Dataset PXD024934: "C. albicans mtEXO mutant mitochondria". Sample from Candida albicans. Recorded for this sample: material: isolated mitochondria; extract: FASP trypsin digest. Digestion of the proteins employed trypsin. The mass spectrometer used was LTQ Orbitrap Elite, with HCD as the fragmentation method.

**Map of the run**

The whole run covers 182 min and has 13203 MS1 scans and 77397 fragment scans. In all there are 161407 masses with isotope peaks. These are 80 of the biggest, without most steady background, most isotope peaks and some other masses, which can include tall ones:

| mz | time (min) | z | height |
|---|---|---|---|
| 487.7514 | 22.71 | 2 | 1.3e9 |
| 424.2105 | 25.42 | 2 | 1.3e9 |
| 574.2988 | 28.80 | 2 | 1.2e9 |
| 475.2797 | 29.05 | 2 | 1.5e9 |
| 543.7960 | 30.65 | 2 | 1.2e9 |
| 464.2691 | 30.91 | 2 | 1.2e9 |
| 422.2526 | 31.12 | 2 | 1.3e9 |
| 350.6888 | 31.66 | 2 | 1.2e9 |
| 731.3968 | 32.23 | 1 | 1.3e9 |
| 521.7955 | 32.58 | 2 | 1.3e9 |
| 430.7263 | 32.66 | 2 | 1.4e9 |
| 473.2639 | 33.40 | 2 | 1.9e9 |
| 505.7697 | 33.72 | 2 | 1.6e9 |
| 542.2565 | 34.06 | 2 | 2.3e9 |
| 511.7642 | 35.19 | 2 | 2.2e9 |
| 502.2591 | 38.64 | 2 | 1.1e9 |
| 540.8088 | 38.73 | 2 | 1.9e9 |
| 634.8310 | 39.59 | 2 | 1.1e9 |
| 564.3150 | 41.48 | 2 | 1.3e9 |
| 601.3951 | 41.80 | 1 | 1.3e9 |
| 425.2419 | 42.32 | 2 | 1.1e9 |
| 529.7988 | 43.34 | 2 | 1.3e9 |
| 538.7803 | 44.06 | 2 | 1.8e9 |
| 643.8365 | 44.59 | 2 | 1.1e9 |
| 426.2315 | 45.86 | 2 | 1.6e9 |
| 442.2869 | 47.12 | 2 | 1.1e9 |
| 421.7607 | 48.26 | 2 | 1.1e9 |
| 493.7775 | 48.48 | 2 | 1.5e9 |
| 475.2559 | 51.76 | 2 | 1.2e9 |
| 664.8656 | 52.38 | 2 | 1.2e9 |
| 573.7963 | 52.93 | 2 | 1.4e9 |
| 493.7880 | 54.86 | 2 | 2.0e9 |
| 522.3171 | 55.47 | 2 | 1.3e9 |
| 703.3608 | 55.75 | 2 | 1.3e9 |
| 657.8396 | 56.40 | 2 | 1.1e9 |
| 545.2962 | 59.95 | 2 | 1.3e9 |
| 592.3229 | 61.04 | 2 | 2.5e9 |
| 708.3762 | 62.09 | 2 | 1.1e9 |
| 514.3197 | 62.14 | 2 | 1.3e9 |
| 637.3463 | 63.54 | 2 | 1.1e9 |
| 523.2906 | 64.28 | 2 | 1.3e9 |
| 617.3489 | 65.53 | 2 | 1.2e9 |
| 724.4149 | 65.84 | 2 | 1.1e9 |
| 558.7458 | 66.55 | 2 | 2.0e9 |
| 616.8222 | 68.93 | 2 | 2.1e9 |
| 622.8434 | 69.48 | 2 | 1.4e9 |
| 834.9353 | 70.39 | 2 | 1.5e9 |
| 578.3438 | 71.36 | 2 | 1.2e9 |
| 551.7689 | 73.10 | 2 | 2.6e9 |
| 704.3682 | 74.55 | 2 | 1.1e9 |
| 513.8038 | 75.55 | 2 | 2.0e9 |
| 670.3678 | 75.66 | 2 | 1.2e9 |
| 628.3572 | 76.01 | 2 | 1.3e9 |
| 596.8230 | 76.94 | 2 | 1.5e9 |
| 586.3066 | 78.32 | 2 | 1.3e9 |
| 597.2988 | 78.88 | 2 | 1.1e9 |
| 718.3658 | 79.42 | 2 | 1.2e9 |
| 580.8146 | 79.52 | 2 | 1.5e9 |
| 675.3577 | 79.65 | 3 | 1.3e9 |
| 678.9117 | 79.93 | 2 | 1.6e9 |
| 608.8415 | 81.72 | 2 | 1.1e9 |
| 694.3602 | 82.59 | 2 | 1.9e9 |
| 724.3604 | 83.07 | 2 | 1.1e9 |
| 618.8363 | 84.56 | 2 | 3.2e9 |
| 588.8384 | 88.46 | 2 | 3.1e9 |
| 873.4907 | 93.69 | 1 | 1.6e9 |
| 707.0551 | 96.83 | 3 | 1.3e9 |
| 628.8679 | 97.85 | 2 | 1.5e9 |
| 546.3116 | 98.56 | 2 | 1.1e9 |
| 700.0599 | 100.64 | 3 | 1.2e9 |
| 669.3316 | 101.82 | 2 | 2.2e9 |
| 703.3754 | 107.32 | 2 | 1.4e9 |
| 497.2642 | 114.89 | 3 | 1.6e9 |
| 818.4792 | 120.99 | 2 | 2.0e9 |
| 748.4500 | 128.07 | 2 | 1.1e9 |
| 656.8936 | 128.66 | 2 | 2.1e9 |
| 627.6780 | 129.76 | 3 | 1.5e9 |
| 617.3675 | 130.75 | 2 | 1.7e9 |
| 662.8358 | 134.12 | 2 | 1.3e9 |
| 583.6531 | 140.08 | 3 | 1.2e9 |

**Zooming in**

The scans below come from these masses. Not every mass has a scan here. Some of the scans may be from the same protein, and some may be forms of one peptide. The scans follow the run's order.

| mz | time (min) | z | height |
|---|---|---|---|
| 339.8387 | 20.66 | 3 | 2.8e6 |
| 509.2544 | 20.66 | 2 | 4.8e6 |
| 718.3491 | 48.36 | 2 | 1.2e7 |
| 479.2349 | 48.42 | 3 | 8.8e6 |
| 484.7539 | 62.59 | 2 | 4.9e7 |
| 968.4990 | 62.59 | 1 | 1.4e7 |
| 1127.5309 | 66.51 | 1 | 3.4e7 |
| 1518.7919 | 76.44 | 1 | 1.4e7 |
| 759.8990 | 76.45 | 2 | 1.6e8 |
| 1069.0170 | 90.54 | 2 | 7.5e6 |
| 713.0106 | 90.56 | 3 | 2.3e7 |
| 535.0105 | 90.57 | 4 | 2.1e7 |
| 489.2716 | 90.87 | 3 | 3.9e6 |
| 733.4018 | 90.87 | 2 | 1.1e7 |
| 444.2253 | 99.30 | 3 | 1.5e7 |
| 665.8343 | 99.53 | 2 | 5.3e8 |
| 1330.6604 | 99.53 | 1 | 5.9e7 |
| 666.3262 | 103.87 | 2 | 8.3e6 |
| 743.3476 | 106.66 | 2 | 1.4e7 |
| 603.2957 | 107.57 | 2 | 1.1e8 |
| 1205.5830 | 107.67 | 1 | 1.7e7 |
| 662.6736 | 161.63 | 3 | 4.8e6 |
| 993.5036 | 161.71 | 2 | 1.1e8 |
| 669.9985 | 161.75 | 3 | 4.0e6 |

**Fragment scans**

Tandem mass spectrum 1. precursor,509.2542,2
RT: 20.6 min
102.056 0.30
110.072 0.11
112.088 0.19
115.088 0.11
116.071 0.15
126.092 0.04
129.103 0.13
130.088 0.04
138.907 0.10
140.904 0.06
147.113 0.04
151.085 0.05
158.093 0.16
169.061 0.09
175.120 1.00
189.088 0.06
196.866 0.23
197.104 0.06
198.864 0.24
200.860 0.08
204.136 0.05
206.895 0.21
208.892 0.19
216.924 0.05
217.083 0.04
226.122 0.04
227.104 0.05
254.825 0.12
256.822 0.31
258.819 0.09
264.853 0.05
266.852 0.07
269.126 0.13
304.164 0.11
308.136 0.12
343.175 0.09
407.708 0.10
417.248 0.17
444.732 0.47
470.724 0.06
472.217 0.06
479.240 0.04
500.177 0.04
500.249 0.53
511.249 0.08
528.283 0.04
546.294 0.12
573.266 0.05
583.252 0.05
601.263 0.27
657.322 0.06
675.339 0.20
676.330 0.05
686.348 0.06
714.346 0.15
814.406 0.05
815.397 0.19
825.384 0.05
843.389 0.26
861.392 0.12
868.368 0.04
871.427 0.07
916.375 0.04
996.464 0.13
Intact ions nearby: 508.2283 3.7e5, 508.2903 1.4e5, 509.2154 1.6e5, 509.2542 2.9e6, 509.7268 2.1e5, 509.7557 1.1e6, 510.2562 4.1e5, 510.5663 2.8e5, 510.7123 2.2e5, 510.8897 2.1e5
Proposed sequence: EGREELER
Confidence: high, 99%
Source protein: Cytochrome b-c1 complex subunit 8, mitochondrial (QCR8, A0A1D8PHA2)
What each peak is: 102.056 = a1, 112.088 = imm R-NH3, 158.093 = y1-NH3, 169.061 = b2-H2O, 175.120 = y1, 304.164 = y2, 343.175 = b3, 407.708 = y6-NH3++, 417.248 = y3, 444.732 = y7++, 472.217 = b4, 500.249 = parent-H2O++, 528.283 = y4-H2O, 546.294 = y4, 573.266 = a5, 583.252 = b5-H2O, 601.263 = b5, 657.322 = y5-H2O, 675.339 = y5, 686.348 = a6, 714.346 = b6, 814.406 = y6-NH3, 815.397 = a7, 825.384 = b7-H2O, 843.389 = b7, 871.427 = y7-NH3

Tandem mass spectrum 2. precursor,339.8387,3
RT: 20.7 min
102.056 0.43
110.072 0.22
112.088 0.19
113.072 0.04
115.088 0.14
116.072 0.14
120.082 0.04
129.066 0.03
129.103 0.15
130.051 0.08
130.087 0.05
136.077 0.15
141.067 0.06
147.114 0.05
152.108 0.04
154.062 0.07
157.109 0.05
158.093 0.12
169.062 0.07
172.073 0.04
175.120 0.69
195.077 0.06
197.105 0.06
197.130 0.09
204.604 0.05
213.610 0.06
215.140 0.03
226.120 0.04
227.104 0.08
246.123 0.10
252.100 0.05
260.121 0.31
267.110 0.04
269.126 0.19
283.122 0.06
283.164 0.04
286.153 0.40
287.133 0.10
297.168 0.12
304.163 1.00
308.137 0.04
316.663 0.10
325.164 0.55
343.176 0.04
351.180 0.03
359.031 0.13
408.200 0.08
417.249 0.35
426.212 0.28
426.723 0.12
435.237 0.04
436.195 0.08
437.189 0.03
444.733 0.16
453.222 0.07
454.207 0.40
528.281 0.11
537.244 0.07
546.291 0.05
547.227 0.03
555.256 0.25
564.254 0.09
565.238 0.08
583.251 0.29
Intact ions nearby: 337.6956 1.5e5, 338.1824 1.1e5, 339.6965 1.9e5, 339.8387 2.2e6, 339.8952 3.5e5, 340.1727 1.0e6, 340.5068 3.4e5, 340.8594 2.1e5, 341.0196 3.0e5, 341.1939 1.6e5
Same neutral mass as scan 1, at another charge and at about the same time. The peaks in common include scan 1's b3, y1, y2, y3, y4 and y7++.
Proposed sequence: EGREELER
Confidence: high, 99%
Source protein: Cytochrome b-c1 complex subunit 8, mitochondrial (QCR8, A0A1D8PHA2)
What each peak is: 102.056 = a1, 112.088 = imm R-NH3, 157.109 = y1-H2O, 158.093 = y1-NH3, 169.062 = b2-H2O, 175.120 = y1, 286.153 = y2-H2O, 304.163 = y2, 325.164 = b3-H2O, 343.176 = b3, 417.249 = y3, 444.733 = y7++, 454.207 = b4-H2O, 528.281 = y4-H2O, 546.291 = y4, 583.251 = b5-H2O

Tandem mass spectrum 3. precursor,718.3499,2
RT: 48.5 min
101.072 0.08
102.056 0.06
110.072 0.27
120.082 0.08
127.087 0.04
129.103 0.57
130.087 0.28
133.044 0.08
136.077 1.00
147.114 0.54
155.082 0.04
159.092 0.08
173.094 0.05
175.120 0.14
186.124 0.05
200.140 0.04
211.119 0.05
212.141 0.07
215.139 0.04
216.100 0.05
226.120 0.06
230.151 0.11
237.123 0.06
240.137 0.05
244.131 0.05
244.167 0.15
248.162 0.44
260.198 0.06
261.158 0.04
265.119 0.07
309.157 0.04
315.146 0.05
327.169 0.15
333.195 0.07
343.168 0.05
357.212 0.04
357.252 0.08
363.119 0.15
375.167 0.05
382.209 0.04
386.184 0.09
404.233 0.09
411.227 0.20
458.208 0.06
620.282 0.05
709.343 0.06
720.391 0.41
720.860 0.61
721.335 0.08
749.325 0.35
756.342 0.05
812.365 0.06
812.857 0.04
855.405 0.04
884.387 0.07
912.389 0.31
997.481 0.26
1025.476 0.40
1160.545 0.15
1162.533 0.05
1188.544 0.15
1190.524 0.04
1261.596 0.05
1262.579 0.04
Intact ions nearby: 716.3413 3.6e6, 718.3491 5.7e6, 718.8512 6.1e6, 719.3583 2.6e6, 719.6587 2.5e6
Proposed sequence: ARDYNEYLYTK
Confidence: high, 99%
Source protein: Cytochrome b-c1 complex subunit 8, mitochondrial (QCR8, A0A1D8PHA2)
What each peak is: 102.056 = imm E, 129.103 = y1-H2O, 130.087 = y1-NH3, 136.077 = imm Y, 147.114 = y1, 211.119 = b2-NH3, 230.151 = y2-H2O, 237.123 = internal YT-CO, 248.162 = y2, 265.119 = internal YT, 375.167 = b6++, 411.227 = y3, 620.282 = b5, 709.343 = parent-H2O++, 721.335 = a6, 749.325 = b6, 912.389 = b7, 997.481 = a8, 1025.476 = b8, 1160.545 = a9, 1188.544 = b9

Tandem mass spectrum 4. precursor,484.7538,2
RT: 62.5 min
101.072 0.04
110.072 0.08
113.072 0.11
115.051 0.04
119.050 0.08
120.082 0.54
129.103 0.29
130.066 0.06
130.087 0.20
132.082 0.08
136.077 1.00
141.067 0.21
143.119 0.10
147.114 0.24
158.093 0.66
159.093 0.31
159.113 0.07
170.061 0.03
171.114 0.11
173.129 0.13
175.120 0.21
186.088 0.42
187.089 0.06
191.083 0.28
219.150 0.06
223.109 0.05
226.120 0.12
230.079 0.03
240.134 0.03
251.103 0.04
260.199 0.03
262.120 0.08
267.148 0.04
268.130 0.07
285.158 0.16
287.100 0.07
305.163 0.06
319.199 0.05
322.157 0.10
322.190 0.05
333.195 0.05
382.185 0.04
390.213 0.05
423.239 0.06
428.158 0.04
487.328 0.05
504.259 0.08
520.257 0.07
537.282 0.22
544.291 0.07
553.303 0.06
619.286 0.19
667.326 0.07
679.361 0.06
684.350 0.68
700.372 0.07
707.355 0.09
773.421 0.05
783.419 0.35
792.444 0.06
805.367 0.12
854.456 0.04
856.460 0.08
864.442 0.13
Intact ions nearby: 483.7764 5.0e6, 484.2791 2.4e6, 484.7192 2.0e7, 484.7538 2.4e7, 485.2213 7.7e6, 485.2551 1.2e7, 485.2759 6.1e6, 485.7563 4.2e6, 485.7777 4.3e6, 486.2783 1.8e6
Proposed sequence: NAVFNTFR
Confidence: high, 99%
Source protein: Cytochrome b-c1 complex subunit 8, mitochondrial (QCR8, A0A1D8PHA2)
What each peak is: 120.082 = imm F, 143.119 = internal AV-CO, 158.093 = a2, 171.114 = internal AV, 175.120 = y1, 186.088 = b2, 262.120 = internal FN, 267.148 = b3-H2O, 268.130 = b3-NH3, 285.158 = b3, 305.163 = y2-NH3, 322.190 = y2, 423.239 = y3, 520.257 = y4-NH3, 537.282 = y4, 667.326 = y5-NH3, 684.350 = y5, 783.419 = y6, 854.456 = y7

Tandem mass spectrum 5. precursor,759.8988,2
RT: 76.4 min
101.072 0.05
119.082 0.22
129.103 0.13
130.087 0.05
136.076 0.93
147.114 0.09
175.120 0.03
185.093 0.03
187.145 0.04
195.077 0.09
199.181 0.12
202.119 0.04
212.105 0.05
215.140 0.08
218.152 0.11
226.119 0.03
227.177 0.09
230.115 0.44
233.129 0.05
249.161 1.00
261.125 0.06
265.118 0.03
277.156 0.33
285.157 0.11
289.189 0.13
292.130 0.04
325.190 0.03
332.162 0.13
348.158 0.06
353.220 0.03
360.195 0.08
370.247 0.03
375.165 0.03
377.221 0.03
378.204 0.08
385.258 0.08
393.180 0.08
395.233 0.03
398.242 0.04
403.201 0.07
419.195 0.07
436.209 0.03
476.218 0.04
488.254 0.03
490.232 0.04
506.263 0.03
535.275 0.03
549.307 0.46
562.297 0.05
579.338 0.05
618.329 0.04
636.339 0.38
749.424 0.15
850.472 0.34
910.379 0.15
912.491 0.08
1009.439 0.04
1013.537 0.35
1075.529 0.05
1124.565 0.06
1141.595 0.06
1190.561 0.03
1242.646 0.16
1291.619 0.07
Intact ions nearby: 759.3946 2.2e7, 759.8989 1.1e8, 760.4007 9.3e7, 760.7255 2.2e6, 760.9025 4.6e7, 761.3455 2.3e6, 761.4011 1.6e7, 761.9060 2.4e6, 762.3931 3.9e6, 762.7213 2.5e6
Proposed sequence: YITQYTISPYAAK
Confidence: high, 99%
Source protein: Cytochrome b-c1 complex subunit 8, mitochondrial (QCR8, A0A1D8PHA2)
What each peak is: 101.072 = imm Q, 129.103 = y1-H2O, 130.087 = y1-NH3, 136.076 = imm Y, 147.114 = y1, 185.093 = internal SP, 187.145 = internal IT-CO, 202.119 = internal TQ-CO, 212.105 = internal TQ-H2O, 215.140 = internal IT, 218.152 = y2, 230.115 = internal TQ, 233.129 = internal PY-CO, 249.161 = a2, 261.125 = internal PY, 265.118 = internal YT, 277.156 = b2, 289.189 = y3, 292.130 = internal QY, 332.162 = internal PYA, 348.158 = internal SPY, 360.195 = b3-H2O, 375.165 = internal TQY-H2O, 378.204 = b3, 393.180 = internal TQY, 403.201 = internal PYAA, 419.195 = internal SPYA, 488.254 = b4-H2O, 506.263 = b4, 549.307 = y5, 562.297 = y10-H2O++, 618.329 = y6-H2O, 636.339 = y6, 749.424 = y7, 850.472 = y8, 1013.537 = y9, 1124.565 = y10-NH3, 1141.595 = y10, 1242.646 = y11

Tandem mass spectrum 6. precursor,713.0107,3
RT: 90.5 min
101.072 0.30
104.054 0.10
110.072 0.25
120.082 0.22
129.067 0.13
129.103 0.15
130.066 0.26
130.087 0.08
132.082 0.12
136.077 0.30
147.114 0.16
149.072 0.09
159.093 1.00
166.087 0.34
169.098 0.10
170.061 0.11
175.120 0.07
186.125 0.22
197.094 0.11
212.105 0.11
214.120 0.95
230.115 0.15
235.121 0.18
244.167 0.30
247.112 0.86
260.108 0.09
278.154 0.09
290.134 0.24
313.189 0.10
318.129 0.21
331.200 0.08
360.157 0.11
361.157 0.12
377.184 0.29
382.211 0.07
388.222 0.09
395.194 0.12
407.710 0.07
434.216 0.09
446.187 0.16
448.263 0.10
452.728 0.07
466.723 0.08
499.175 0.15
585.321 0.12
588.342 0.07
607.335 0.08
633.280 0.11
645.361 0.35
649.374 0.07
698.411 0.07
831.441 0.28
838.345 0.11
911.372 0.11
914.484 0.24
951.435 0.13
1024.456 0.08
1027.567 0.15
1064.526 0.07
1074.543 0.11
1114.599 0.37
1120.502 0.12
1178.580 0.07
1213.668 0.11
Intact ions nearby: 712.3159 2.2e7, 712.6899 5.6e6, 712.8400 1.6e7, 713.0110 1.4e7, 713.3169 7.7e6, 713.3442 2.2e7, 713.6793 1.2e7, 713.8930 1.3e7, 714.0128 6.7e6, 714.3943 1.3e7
Proposed sequence: AGAPHPHTYMGWWGSLGSPK
Confidence: high, 99%
Source protein: Cytochrome b-c1 complex subunit 8, mitochondrial (QCR8, A0A1D8PHA2)
What each peak is: 101.072 = a2, 104.054 = imm M, 110.072 = imm H, 129.067 = b2, 129.103 = y1-H2O, 130.087 = y1-NH3, 136.077 = imm Y, 147.114 = y1, 159.093 = imm W, 244.167 = y2, 313.189 = y3-H2O, 331.200 = y3, 388.222 = y4, 407.710 = y8-NH3++, 434.216 = b5, 466.723 = b9++, 588.342 = y6, 645.361 = y7, 831.441 = y8, 1074.543 = y10, 1120.502 = b11

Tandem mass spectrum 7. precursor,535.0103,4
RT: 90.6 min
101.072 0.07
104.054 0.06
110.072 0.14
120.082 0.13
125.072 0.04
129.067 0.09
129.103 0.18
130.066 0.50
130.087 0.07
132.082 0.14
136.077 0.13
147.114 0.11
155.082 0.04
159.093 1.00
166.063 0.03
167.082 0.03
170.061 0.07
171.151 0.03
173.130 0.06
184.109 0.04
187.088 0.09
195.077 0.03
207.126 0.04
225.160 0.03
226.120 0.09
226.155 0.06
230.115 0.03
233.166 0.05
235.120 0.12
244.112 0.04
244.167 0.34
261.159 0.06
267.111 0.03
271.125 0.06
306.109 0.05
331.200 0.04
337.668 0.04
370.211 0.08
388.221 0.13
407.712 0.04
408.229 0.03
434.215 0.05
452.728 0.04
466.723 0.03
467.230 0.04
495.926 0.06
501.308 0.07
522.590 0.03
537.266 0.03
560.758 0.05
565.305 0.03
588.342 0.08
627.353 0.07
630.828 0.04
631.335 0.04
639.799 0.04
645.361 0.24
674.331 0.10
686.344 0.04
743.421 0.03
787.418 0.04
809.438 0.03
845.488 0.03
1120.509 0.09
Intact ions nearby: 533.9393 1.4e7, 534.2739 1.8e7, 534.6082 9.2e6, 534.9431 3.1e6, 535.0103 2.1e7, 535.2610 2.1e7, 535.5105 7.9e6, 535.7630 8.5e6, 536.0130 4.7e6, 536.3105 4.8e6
The same neutral mass as scan 6, at another charge and at about the same time. Recurring here: scan 6's b9++, b11, y1, y2, y3, y4, y6 and y7.
Proposed sequence: AGAPHPHTYMGWWGSLGSPK
Confidence: high, 99%
Source protein: Cytochrome b-c1 complex subunit 8, mitochondrial (QCR8, A0A1D8PHA2)
What each peak is: 101.072 = a2, 104.054 = imm M, 110.072 = imm H, 129.067 = b2, 129.103 = y1-H2O, 130.087 = y1-NH3, 136.077 = imm Y, 147.114 = y1, 159.093 = imm W, 207.126 = internal PH-CO, 226.120 = internal GAP, 226.155 = y2-H2O, 235.120 = internal PH, 244.112 = internal GW, 244.167 = y2, 331.200 = y3, 370.211 = y4-H2O, 388.221 = y4, 407.712 = y8-NH3++, 434.215 = b5, 466.723 = b9++, 501.308 = y5, 560.758 = b11++, 588.342 = y6, 627.353 = y7-H2O, 645.361 = y7, 1120.509 = b11

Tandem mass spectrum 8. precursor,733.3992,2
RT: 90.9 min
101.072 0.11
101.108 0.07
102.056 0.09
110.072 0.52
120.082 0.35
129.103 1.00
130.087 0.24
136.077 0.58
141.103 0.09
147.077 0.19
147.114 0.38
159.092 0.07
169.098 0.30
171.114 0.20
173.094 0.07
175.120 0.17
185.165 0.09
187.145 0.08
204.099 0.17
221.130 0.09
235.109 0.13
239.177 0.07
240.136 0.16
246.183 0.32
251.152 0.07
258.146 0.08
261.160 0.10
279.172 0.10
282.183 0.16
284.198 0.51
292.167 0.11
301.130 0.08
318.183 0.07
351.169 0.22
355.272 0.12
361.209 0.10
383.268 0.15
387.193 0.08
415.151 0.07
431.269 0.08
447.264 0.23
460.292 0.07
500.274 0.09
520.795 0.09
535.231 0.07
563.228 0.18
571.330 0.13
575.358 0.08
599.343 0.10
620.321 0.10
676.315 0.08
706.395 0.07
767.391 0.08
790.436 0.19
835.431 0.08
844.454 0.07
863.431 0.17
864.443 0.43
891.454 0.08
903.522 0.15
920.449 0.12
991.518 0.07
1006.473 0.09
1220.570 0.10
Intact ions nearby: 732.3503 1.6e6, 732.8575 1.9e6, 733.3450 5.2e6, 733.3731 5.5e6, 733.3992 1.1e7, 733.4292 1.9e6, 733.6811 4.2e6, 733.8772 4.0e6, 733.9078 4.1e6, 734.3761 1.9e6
Proposed sequence: KEELVEYKPALF
Confidence: fairly high, 85%
Lower-ranked matches: something else (very low, 15%)
Source protein: Nucleoside diphosphate kinase (YNK1, Q5AG68)
What each peak is: 101.108 = a1, 102.056 = imm E, 120.082 = imm F, 136.077 = imm Y, 240.136 = b2-H2O, 258.146 = b2, 261.160 = y2-H2O, 279.172 = y2, 387.193 = b3, 447.264 = y4, 500.274 = b4, 575.358 = y5, 599.343 = b5, 891.454 = b7

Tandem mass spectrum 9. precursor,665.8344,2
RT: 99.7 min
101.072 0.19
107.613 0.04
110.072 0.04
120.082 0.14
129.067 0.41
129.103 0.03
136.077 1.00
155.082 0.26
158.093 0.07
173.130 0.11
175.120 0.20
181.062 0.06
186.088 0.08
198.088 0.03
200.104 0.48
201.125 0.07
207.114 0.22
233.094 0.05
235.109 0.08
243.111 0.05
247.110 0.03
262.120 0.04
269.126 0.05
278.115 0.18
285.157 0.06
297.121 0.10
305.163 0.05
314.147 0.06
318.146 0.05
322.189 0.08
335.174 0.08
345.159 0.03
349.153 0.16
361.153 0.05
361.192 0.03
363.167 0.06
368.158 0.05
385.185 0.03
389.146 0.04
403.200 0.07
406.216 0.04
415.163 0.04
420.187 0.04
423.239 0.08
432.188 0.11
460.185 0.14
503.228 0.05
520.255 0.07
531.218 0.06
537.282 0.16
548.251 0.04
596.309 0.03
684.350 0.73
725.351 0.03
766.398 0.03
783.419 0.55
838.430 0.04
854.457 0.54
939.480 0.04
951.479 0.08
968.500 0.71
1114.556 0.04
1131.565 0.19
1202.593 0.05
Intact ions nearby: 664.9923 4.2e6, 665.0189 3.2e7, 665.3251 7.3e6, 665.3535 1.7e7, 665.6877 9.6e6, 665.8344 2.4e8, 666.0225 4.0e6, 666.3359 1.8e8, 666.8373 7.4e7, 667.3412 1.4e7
Relative to scan 4, the neutral mass is about 362.16 Da heavier. Recurring here: that scan's y1, y2, y3, y4, y5, y6 and y7. Shifted by that mass: scan 4's b2 to 548.251 (b6 here).
Proposed sequence: GAAYNAVFNTFR
Confidence: high, 99%
Source protein: Cytochrome b-c1 complex subunit 8, mitochondrial (QCR8, A0A1D8PHA2)
What each peak is: 101.072 = a2, 120.082 = imm F, 129.067 = b2, 136.077 = imm Y, 158.093 = y1-NH3, 175.120 = y1, 186.088 = internal NA, 200.104 = b3, 207.114 = internal AY-CO, 235.109 = internal AY, 262.120 = internal FN, 278.115 = internal YN, 285.157 = internal NAV, 305.163 = y2-NH3, 322.189 = y2, 335.174 = a4, 345.159 = b4-H2O, 349.153 = internal AYN, 361.192 = internal VFN, 363.167 = b4, 423.239 = y3, 460.185 = b5-NH3, 520.255 = y4-NH3, 531.218 = b6-NH3, 537.282 = y4, 548.251 = b6, 684.350 = y5, 766.398 = y6-NH3, 783.419 = y6, 854.457 = y7, 951.479 = y8-NH3, 968.500 = y8, 1131.565 = y9, 1202.593 = y10

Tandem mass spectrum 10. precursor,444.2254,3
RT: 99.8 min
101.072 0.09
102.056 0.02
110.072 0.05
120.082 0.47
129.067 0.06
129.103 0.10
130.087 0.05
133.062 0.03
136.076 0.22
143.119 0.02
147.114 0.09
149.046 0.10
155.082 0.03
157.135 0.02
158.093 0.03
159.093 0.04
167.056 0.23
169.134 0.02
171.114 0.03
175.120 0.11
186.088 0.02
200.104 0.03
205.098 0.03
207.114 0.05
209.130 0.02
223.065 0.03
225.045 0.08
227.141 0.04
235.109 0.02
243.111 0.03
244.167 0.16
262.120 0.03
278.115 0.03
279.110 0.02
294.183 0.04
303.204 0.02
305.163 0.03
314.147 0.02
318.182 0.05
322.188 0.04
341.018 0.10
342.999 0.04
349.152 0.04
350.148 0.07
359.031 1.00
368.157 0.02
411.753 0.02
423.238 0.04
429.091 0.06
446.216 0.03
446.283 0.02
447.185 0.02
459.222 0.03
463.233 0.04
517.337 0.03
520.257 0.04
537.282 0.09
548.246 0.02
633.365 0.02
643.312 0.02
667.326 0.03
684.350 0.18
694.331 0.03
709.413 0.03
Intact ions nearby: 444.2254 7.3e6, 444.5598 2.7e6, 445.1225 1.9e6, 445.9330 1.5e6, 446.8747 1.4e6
The same neutral mass as scan 9, in a different charge state and at about the same time. Shared peaks include that scan's b2, b3, b6, y1, y2, y3, y4 and y5.
Proposed sequence: GAAYNAVFNTFR
Confidence: high, 99%
Source protein: Cytochrome b-c1 complex subunit 8, mitochondrial (QCR8, A0A1D8PHA2)
What each peak is: 101.072 = a2, 120.082 = imm F, 129.067 = b2, 136.076 = imm Y, 158.093 = y1-NH3, 175.120 = y1, 200.104 = b3, 305.163 = y2-NH3, 318.182 = internal AVF, 322.188 = y2, 349.152 = internal AYN, 423.238 = y3, 520.257 = y4-NH3, 537.282 = y4, 548.246 = b6, 667.326 = y5-NH3, 684.350 = y5

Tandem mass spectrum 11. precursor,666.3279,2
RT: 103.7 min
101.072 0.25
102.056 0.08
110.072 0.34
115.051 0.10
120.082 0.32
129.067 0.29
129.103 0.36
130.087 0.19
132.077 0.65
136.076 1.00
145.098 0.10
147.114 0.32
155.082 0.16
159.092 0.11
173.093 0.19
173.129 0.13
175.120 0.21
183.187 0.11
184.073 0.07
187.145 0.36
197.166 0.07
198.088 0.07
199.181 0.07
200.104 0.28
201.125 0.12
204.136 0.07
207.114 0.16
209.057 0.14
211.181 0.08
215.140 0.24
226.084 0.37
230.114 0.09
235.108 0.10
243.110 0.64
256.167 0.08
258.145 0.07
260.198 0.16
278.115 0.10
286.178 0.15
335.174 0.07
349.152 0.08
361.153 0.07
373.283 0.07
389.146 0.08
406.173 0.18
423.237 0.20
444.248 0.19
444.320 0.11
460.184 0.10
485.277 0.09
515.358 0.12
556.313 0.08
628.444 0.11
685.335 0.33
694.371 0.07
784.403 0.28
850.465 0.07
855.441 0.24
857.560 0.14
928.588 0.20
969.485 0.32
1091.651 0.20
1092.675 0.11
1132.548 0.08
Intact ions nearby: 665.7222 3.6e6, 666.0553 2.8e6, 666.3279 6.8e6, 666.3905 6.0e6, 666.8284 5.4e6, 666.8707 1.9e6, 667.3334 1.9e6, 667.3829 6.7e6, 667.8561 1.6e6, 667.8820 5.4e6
Relative to scan 10, the neutral mass is about 0.99 Da heavier. Recurring here: scan 10's b2, b3, y1 and y3. Moved by the same mass: scan 10's y5 to 685.335.
Proposed sequence: GAAYNAVFN(+0.98)TFR
Confidence: high, 98%
Source protein: Cytochrome b-c1 complex subunit 8, mitochondrial (QCR8, A0A1D8PHA2)
What each peak is: 101.072 = a2, 120.082 = imm F, 129.067 = b2, 136.076 = imm Y, 175.120 = y1, 200.104 = b3, 349.152 = internal AYN, 423.237 = y3, 460.184 = b5-NH3, 685.335 = y5, 784.403 = y6, 855.441 = y7, 969.485 = y8, 1132.548 = y9

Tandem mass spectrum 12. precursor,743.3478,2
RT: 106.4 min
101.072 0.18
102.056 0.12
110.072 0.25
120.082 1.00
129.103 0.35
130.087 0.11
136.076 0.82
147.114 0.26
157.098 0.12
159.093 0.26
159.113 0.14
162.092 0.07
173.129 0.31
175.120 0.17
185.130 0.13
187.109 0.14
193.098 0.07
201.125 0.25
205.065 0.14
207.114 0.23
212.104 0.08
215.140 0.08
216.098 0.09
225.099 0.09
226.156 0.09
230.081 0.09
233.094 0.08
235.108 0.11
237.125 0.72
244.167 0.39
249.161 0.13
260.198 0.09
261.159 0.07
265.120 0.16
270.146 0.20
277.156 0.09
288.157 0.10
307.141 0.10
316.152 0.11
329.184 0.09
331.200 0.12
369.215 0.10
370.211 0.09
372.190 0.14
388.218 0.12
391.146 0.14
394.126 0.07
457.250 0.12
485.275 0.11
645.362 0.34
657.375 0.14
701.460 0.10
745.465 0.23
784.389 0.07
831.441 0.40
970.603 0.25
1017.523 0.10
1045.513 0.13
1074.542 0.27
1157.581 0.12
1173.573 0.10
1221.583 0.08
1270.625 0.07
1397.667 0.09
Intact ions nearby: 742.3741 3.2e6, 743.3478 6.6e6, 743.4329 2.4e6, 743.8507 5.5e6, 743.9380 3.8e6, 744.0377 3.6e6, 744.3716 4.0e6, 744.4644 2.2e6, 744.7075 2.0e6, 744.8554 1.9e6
Against scan 6, the neutral mass is about 651.33 Da lighter. The peaks in common include that scan's y1, y2, y3, y4, y7, y8 and y10.
Proposed sequence: TYM(+15.99)GWWGSLGSPK
Confidence: high, 99%
Source protein: Cytochrome b-c1 complex subunit 8, mitochondrial (QCR8, A0A1D8PHA2)
What each peak is: 129.103 = y1-H2O, 130.087 = y1-NH3, 136.076 = imm Y, 147.114 = y1, 159.093 = imm W, 226.156 = y2-H2O, 237.125 = a2, 244.167 = y2, 265.120 = b2, 331.200 = y3, 370.211 = y4-H2O, 388.218 = y4, 391.146 = internal M(+15.99)GW, 645.362 = y7, 831.441 = y8, 1017.523 = y9, 1074.542 = y10, 1157.581 = y11-CH4SO, 1221.583 = y11

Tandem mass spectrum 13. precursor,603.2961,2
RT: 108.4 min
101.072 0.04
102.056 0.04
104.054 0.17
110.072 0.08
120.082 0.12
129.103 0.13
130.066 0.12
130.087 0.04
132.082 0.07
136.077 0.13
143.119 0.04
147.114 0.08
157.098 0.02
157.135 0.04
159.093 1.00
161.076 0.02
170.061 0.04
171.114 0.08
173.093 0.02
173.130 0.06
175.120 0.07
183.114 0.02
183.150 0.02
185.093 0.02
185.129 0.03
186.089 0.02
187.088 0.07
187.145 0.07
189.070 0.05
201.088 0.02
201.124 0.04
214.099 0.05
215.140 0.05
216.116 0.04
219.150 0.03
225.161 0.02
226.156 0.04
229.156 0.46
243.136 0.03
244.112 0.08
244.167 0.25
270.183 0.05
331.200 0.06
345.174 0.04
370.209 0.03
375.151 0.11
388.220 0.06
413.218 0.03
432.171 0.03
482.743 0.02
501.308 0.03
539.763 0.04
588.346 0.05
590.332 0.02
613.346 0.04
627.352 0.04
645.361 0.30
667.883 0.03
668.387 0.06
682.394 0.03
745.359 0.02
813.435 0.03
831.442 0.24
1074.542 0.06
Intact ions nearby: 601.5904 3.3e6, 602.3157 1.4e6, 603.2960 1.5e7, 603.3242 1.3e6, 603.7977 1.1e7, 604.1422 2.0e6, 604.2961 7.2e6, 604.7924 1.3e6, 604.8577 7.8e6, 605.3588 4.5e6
Compared with scan 6, the neutral mass is about 931.43 Da lighter. The peaks in common include scan 6's y1, y2, y3, y4, y7, y8 and y10. Moved by the same mass: scan 6's b11 to 189.070 (b2 here).
Proposed sequence: MGWWGSLGSPK
Confidence: high, 99%
Source protein: Cytochrome b-c1 complex subunit 8, mitochondrial (QCR8, A0A1D8PHA2)
What each peak is: 104.054 = imm M, 129.103 = y1-H2O, 130.087 = y1-NH3, 143.119 = internal LG-CO, 147.114 = y1, 157.098 = internal SP-CO, 159.093 = imm W, 161.076 = a2, 171.114 = internal LG, 173.130 = internal SL-CO, 183.114 = internal SL-H2O, 185.093 = internal SP, 189.070 = b2, 201.124 = internal SL, 216.116 = internal GW-CO, 226.156 = y2-H2O, 244.112 = internal GW, 244.167 = y2, 331.200 = y3, 370.209 = y4-H2O, 375.151 = b3, 388.220 = y4, 501.308 = y5, 627.352 = y7-H2O, 645.361 = y7, 813.435 = y8-H2O, 831.442 = y8, 1074.542 = y10

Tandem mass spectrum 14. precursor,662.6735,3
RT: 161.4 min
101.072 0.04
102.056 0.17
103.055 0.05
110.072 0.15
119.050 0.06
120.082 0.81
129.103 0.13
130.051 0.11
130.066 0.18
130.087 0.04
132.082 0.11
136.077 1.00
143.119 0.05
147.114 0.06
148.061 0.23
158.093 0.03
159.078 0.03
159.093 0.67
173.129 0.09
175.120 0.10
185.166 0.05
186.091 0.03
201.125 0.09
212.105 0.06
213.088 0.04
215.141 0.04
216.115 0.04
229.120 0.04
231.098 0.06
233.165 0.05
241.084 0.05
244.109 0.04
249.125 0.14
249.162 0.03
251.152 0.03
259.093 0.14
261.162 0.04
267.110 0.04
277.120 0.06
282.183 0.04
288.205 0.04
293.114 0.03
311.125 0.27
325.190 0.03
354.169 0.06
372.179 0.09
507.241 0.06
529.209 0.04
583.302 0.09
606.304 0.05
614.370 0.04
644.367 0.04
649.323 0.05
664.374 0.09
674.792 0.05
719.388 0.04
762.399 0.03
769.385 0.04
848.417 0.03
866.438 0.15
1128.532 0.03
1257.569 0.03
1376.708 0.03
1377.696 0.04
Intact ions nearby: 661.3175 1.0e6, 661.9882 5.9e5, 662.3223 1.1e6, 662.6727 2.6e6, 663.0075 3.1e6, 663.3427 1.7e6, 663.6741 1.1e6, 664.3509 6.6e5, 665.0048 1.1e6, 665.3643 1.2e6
Proposed sequence: EELVEYKPALFGWIYE
Confidence: fairly high, 90%
Source protein: Nucleoside diphosphate kinase (YNK1, Q5AG68)
What each peak is: 102.056 = a1, 120.082 = imm F, 130.051 = y1-H2O, 136.077 = imm Y, 148.061 = y1, 159.093 = imm W, 201.125 = internal VE-CO, 216.115 = internal GW-CO, 229.120 = internal VE, 231.098 = a2, 233.165 = internal LF-CO, 241.084 = b2-H2O, 244.109 = internal GW, 259.093 = b2, 261.162 = internal LF, 282.183 = internal PAL, 293.114 = y2-H2O, 311.125 = y2, 354.169 = b3-H2O, 372.179 = b3, 1376.708 = b12
Probable co-eluting peptide: FESIIHEFDPWFNFR [z=3] - 175.120 = y1, 277.120 = b2, 583.302 = y4, 769.385 = y5, 866.438 = y6, 1128.532 = y8, 1257.569 = y9

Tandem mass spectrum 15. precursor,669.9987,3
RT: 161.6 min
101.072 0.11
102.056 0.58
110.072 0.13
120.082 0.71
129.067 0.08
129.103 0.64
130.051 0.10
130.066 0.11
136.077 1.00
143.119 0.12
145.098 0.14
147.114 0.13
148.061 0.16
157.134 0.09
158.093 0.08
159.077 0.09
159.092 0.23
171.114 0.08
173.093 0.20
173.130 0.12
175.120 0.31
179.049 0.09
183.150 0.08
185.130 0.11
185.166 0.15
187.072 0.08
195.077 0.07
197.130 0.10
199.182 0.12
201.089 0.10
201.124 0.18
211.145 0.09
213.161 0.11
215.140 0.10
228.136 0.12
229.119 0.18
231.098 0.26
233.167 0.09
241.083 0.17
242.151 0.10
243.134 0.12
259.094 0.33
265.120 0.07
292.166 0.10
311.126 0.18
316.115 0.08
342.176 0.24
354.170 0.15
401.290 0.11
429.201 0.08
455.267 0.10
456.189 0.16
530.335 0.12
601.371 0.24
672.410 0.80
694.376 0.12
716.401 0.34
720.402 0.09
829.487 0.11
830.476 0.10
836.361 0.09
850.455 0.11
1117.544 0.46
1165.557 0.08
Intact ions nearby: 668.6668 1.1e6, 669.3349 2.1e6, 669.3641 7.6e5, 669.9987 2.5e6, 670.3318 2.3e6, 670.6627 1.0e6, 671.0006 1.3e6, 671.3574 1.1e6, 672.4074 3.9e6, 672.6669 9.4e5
Proposed sequence: no confident match

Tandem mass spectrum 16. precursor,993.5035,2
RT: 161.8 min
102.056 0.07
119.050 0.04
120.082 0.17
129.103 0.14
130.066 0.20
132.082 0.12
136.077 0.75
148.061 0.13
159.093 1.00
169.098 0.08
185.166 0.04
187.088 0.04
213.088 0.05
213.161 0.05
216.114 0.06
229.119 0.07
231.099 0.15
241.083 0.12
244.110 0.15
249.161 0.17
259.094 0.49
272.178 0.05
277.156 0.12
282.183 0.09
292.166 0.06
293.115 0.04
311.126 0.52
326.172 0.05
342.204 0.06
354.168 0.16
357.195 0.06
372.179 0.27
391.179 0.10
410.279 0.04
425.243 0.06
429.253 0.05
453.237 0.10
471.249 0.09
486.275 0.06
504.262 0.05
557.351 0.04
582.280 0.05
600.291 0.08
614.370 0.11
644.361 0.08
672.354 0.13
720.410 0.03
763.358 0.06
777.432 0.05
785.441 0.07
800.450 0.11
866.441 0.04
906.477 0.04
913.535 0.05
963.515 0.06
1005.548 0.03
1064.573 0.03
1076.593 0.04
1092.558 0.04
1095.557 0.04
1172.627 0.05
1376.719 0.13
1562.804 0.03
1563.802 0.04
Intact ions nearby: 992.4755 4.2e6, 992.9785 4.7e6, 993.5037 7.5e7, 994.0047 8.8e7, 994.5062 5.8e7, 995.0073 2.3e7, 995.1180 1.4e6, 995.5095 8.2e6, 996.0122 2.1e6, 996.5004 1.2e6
Same neutral mass as scan 14, at another charge and at about the same time. Recurring here: scan 14's b2, b3, b12, y1 and y2.
Proposed sequence: EELVEYKPALFGWIYE
Confidence: high, 99%
Source protein: Nucleoside diphosphate kinase (YNK1, Q5AG68)
What each peak is: 102.056 = a1, 120.082 = imm F, 136.077 = imm Y, 148.061 = y1, 159.093 = imm W, 169.098 = internal PA, 185.166 = internal LV-CO, 213.161 = internal LV, 216.114 = internal GW-CO, 229.119 = internal VE, 231.099 = a2, 241.083 = b2-H2O, 244.110 = internal GW, 249.161 = internal IY-CO, 259.094 = b2, 277.156 = internal IY, 282.183 = internal PAL, 292.166 = internal YK, 293.115 = y2-H2O, 311.126 = y2, 342.204 = internal ELV, 354.168 = b3-H2O, 357.195 = internal GWI, 372.179 = b3, 391.179 = internal FGW, 410.279 = internal KPAL, 429.253 = internal PALF, 453.237 = b4-H2O, 471.249 = b4, 486.275 = internal PALFG, 504.262 = internal LFGW, 582.280 = b5-H2O, 600.291 = b5, 672.354 = internal PALFGW, 763.358 = b6, 1095.557 = y9, 1172.627 = b10, 1376.719 = b12, 1562.804 = b13, 1563.802 = b13 13C

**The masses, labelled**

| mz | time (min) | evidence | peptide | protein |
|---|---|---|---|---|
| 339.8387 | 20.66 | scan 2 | EGREELER | QCR8 |
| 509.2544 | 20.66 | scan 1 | EGREELER | QCR8 |
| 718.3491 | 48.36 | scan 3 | ARDYNEYLYTK | QCR8 |
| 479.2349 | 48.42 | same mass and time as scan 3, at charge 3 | ARDYNEYLYTK | QCR8 |
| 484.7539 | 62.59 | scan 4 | NAVFNTFR | QCR8 |
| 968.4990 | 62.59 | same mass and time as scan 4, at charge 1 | NAVFNTFR | QCR8 |
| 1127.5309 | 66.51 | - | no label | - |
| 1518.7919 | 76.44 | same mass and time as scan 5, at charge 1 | YITQYTISPYAAK | QCR8 |
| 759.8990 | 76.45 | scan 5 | YITQYTISPYAAK | QCR8 |
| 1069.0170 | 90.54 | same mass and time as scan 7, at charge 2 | AGAPHPHTYMGWWGSLGSPK | QCR8 |
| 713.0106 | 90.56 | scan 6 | AGAPHPHTYMGWWGSLGSPK | QCR8 |
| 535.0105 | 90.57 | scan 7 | AGAPHPHTYMGWWGSLGSPK | QCR8 |
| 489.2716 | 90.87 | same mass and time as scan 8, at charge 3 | KEELVEYKPALF | YNK1 |
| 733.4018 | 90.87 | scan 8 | KEELVEYKPALF | YNK1 |
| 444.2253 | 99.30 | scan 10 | GAAYNAVFNTFR | QCR8 |
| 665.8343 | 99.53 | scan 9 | GAAYNAVFNTFR | QCR8 |
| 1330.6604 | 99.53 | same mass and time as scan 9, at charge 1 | GAAYNAVFNTFR | QCR8 |
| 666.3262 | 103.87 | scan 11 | GAAYNAVFN(+0.98)TFR | QCR8 |
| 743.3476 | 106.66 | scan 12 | TYM(+15.99)GWWGSLGSPK | QCR8 |
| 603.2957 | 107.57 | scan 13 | MGWWGSLGSPK | QCR8 |
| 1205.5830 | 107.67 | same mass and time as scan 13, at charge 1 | MGWWGSLGSPK | QCR8 |
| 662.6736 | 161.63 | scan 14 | EELVEYKPALFGWIYE | YNK1 |
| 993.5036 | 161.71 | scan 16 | EELVEYKPALFGWIYE | YNK1 |
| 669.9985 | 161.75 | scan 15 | no label | - |

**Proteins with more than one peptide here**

- Scans 1, 2, 3, 4, 5, 6, 7, 9, 10, 11, 12 and 13: 8 peptides of Cytochrome b-c1 complex subunit 8, mitochondrial (QCR8, A0A1D8PHA2). These scans cover residues 2-21, 24-36, 40-51 and 74-92 of its 95 residues.
- Scans 8, 14 and 16: 2 peptides of Nucleoside diphosphate kinase (YNK1, Q5AG68). These scans cover residues 135-151 of its 151 residues.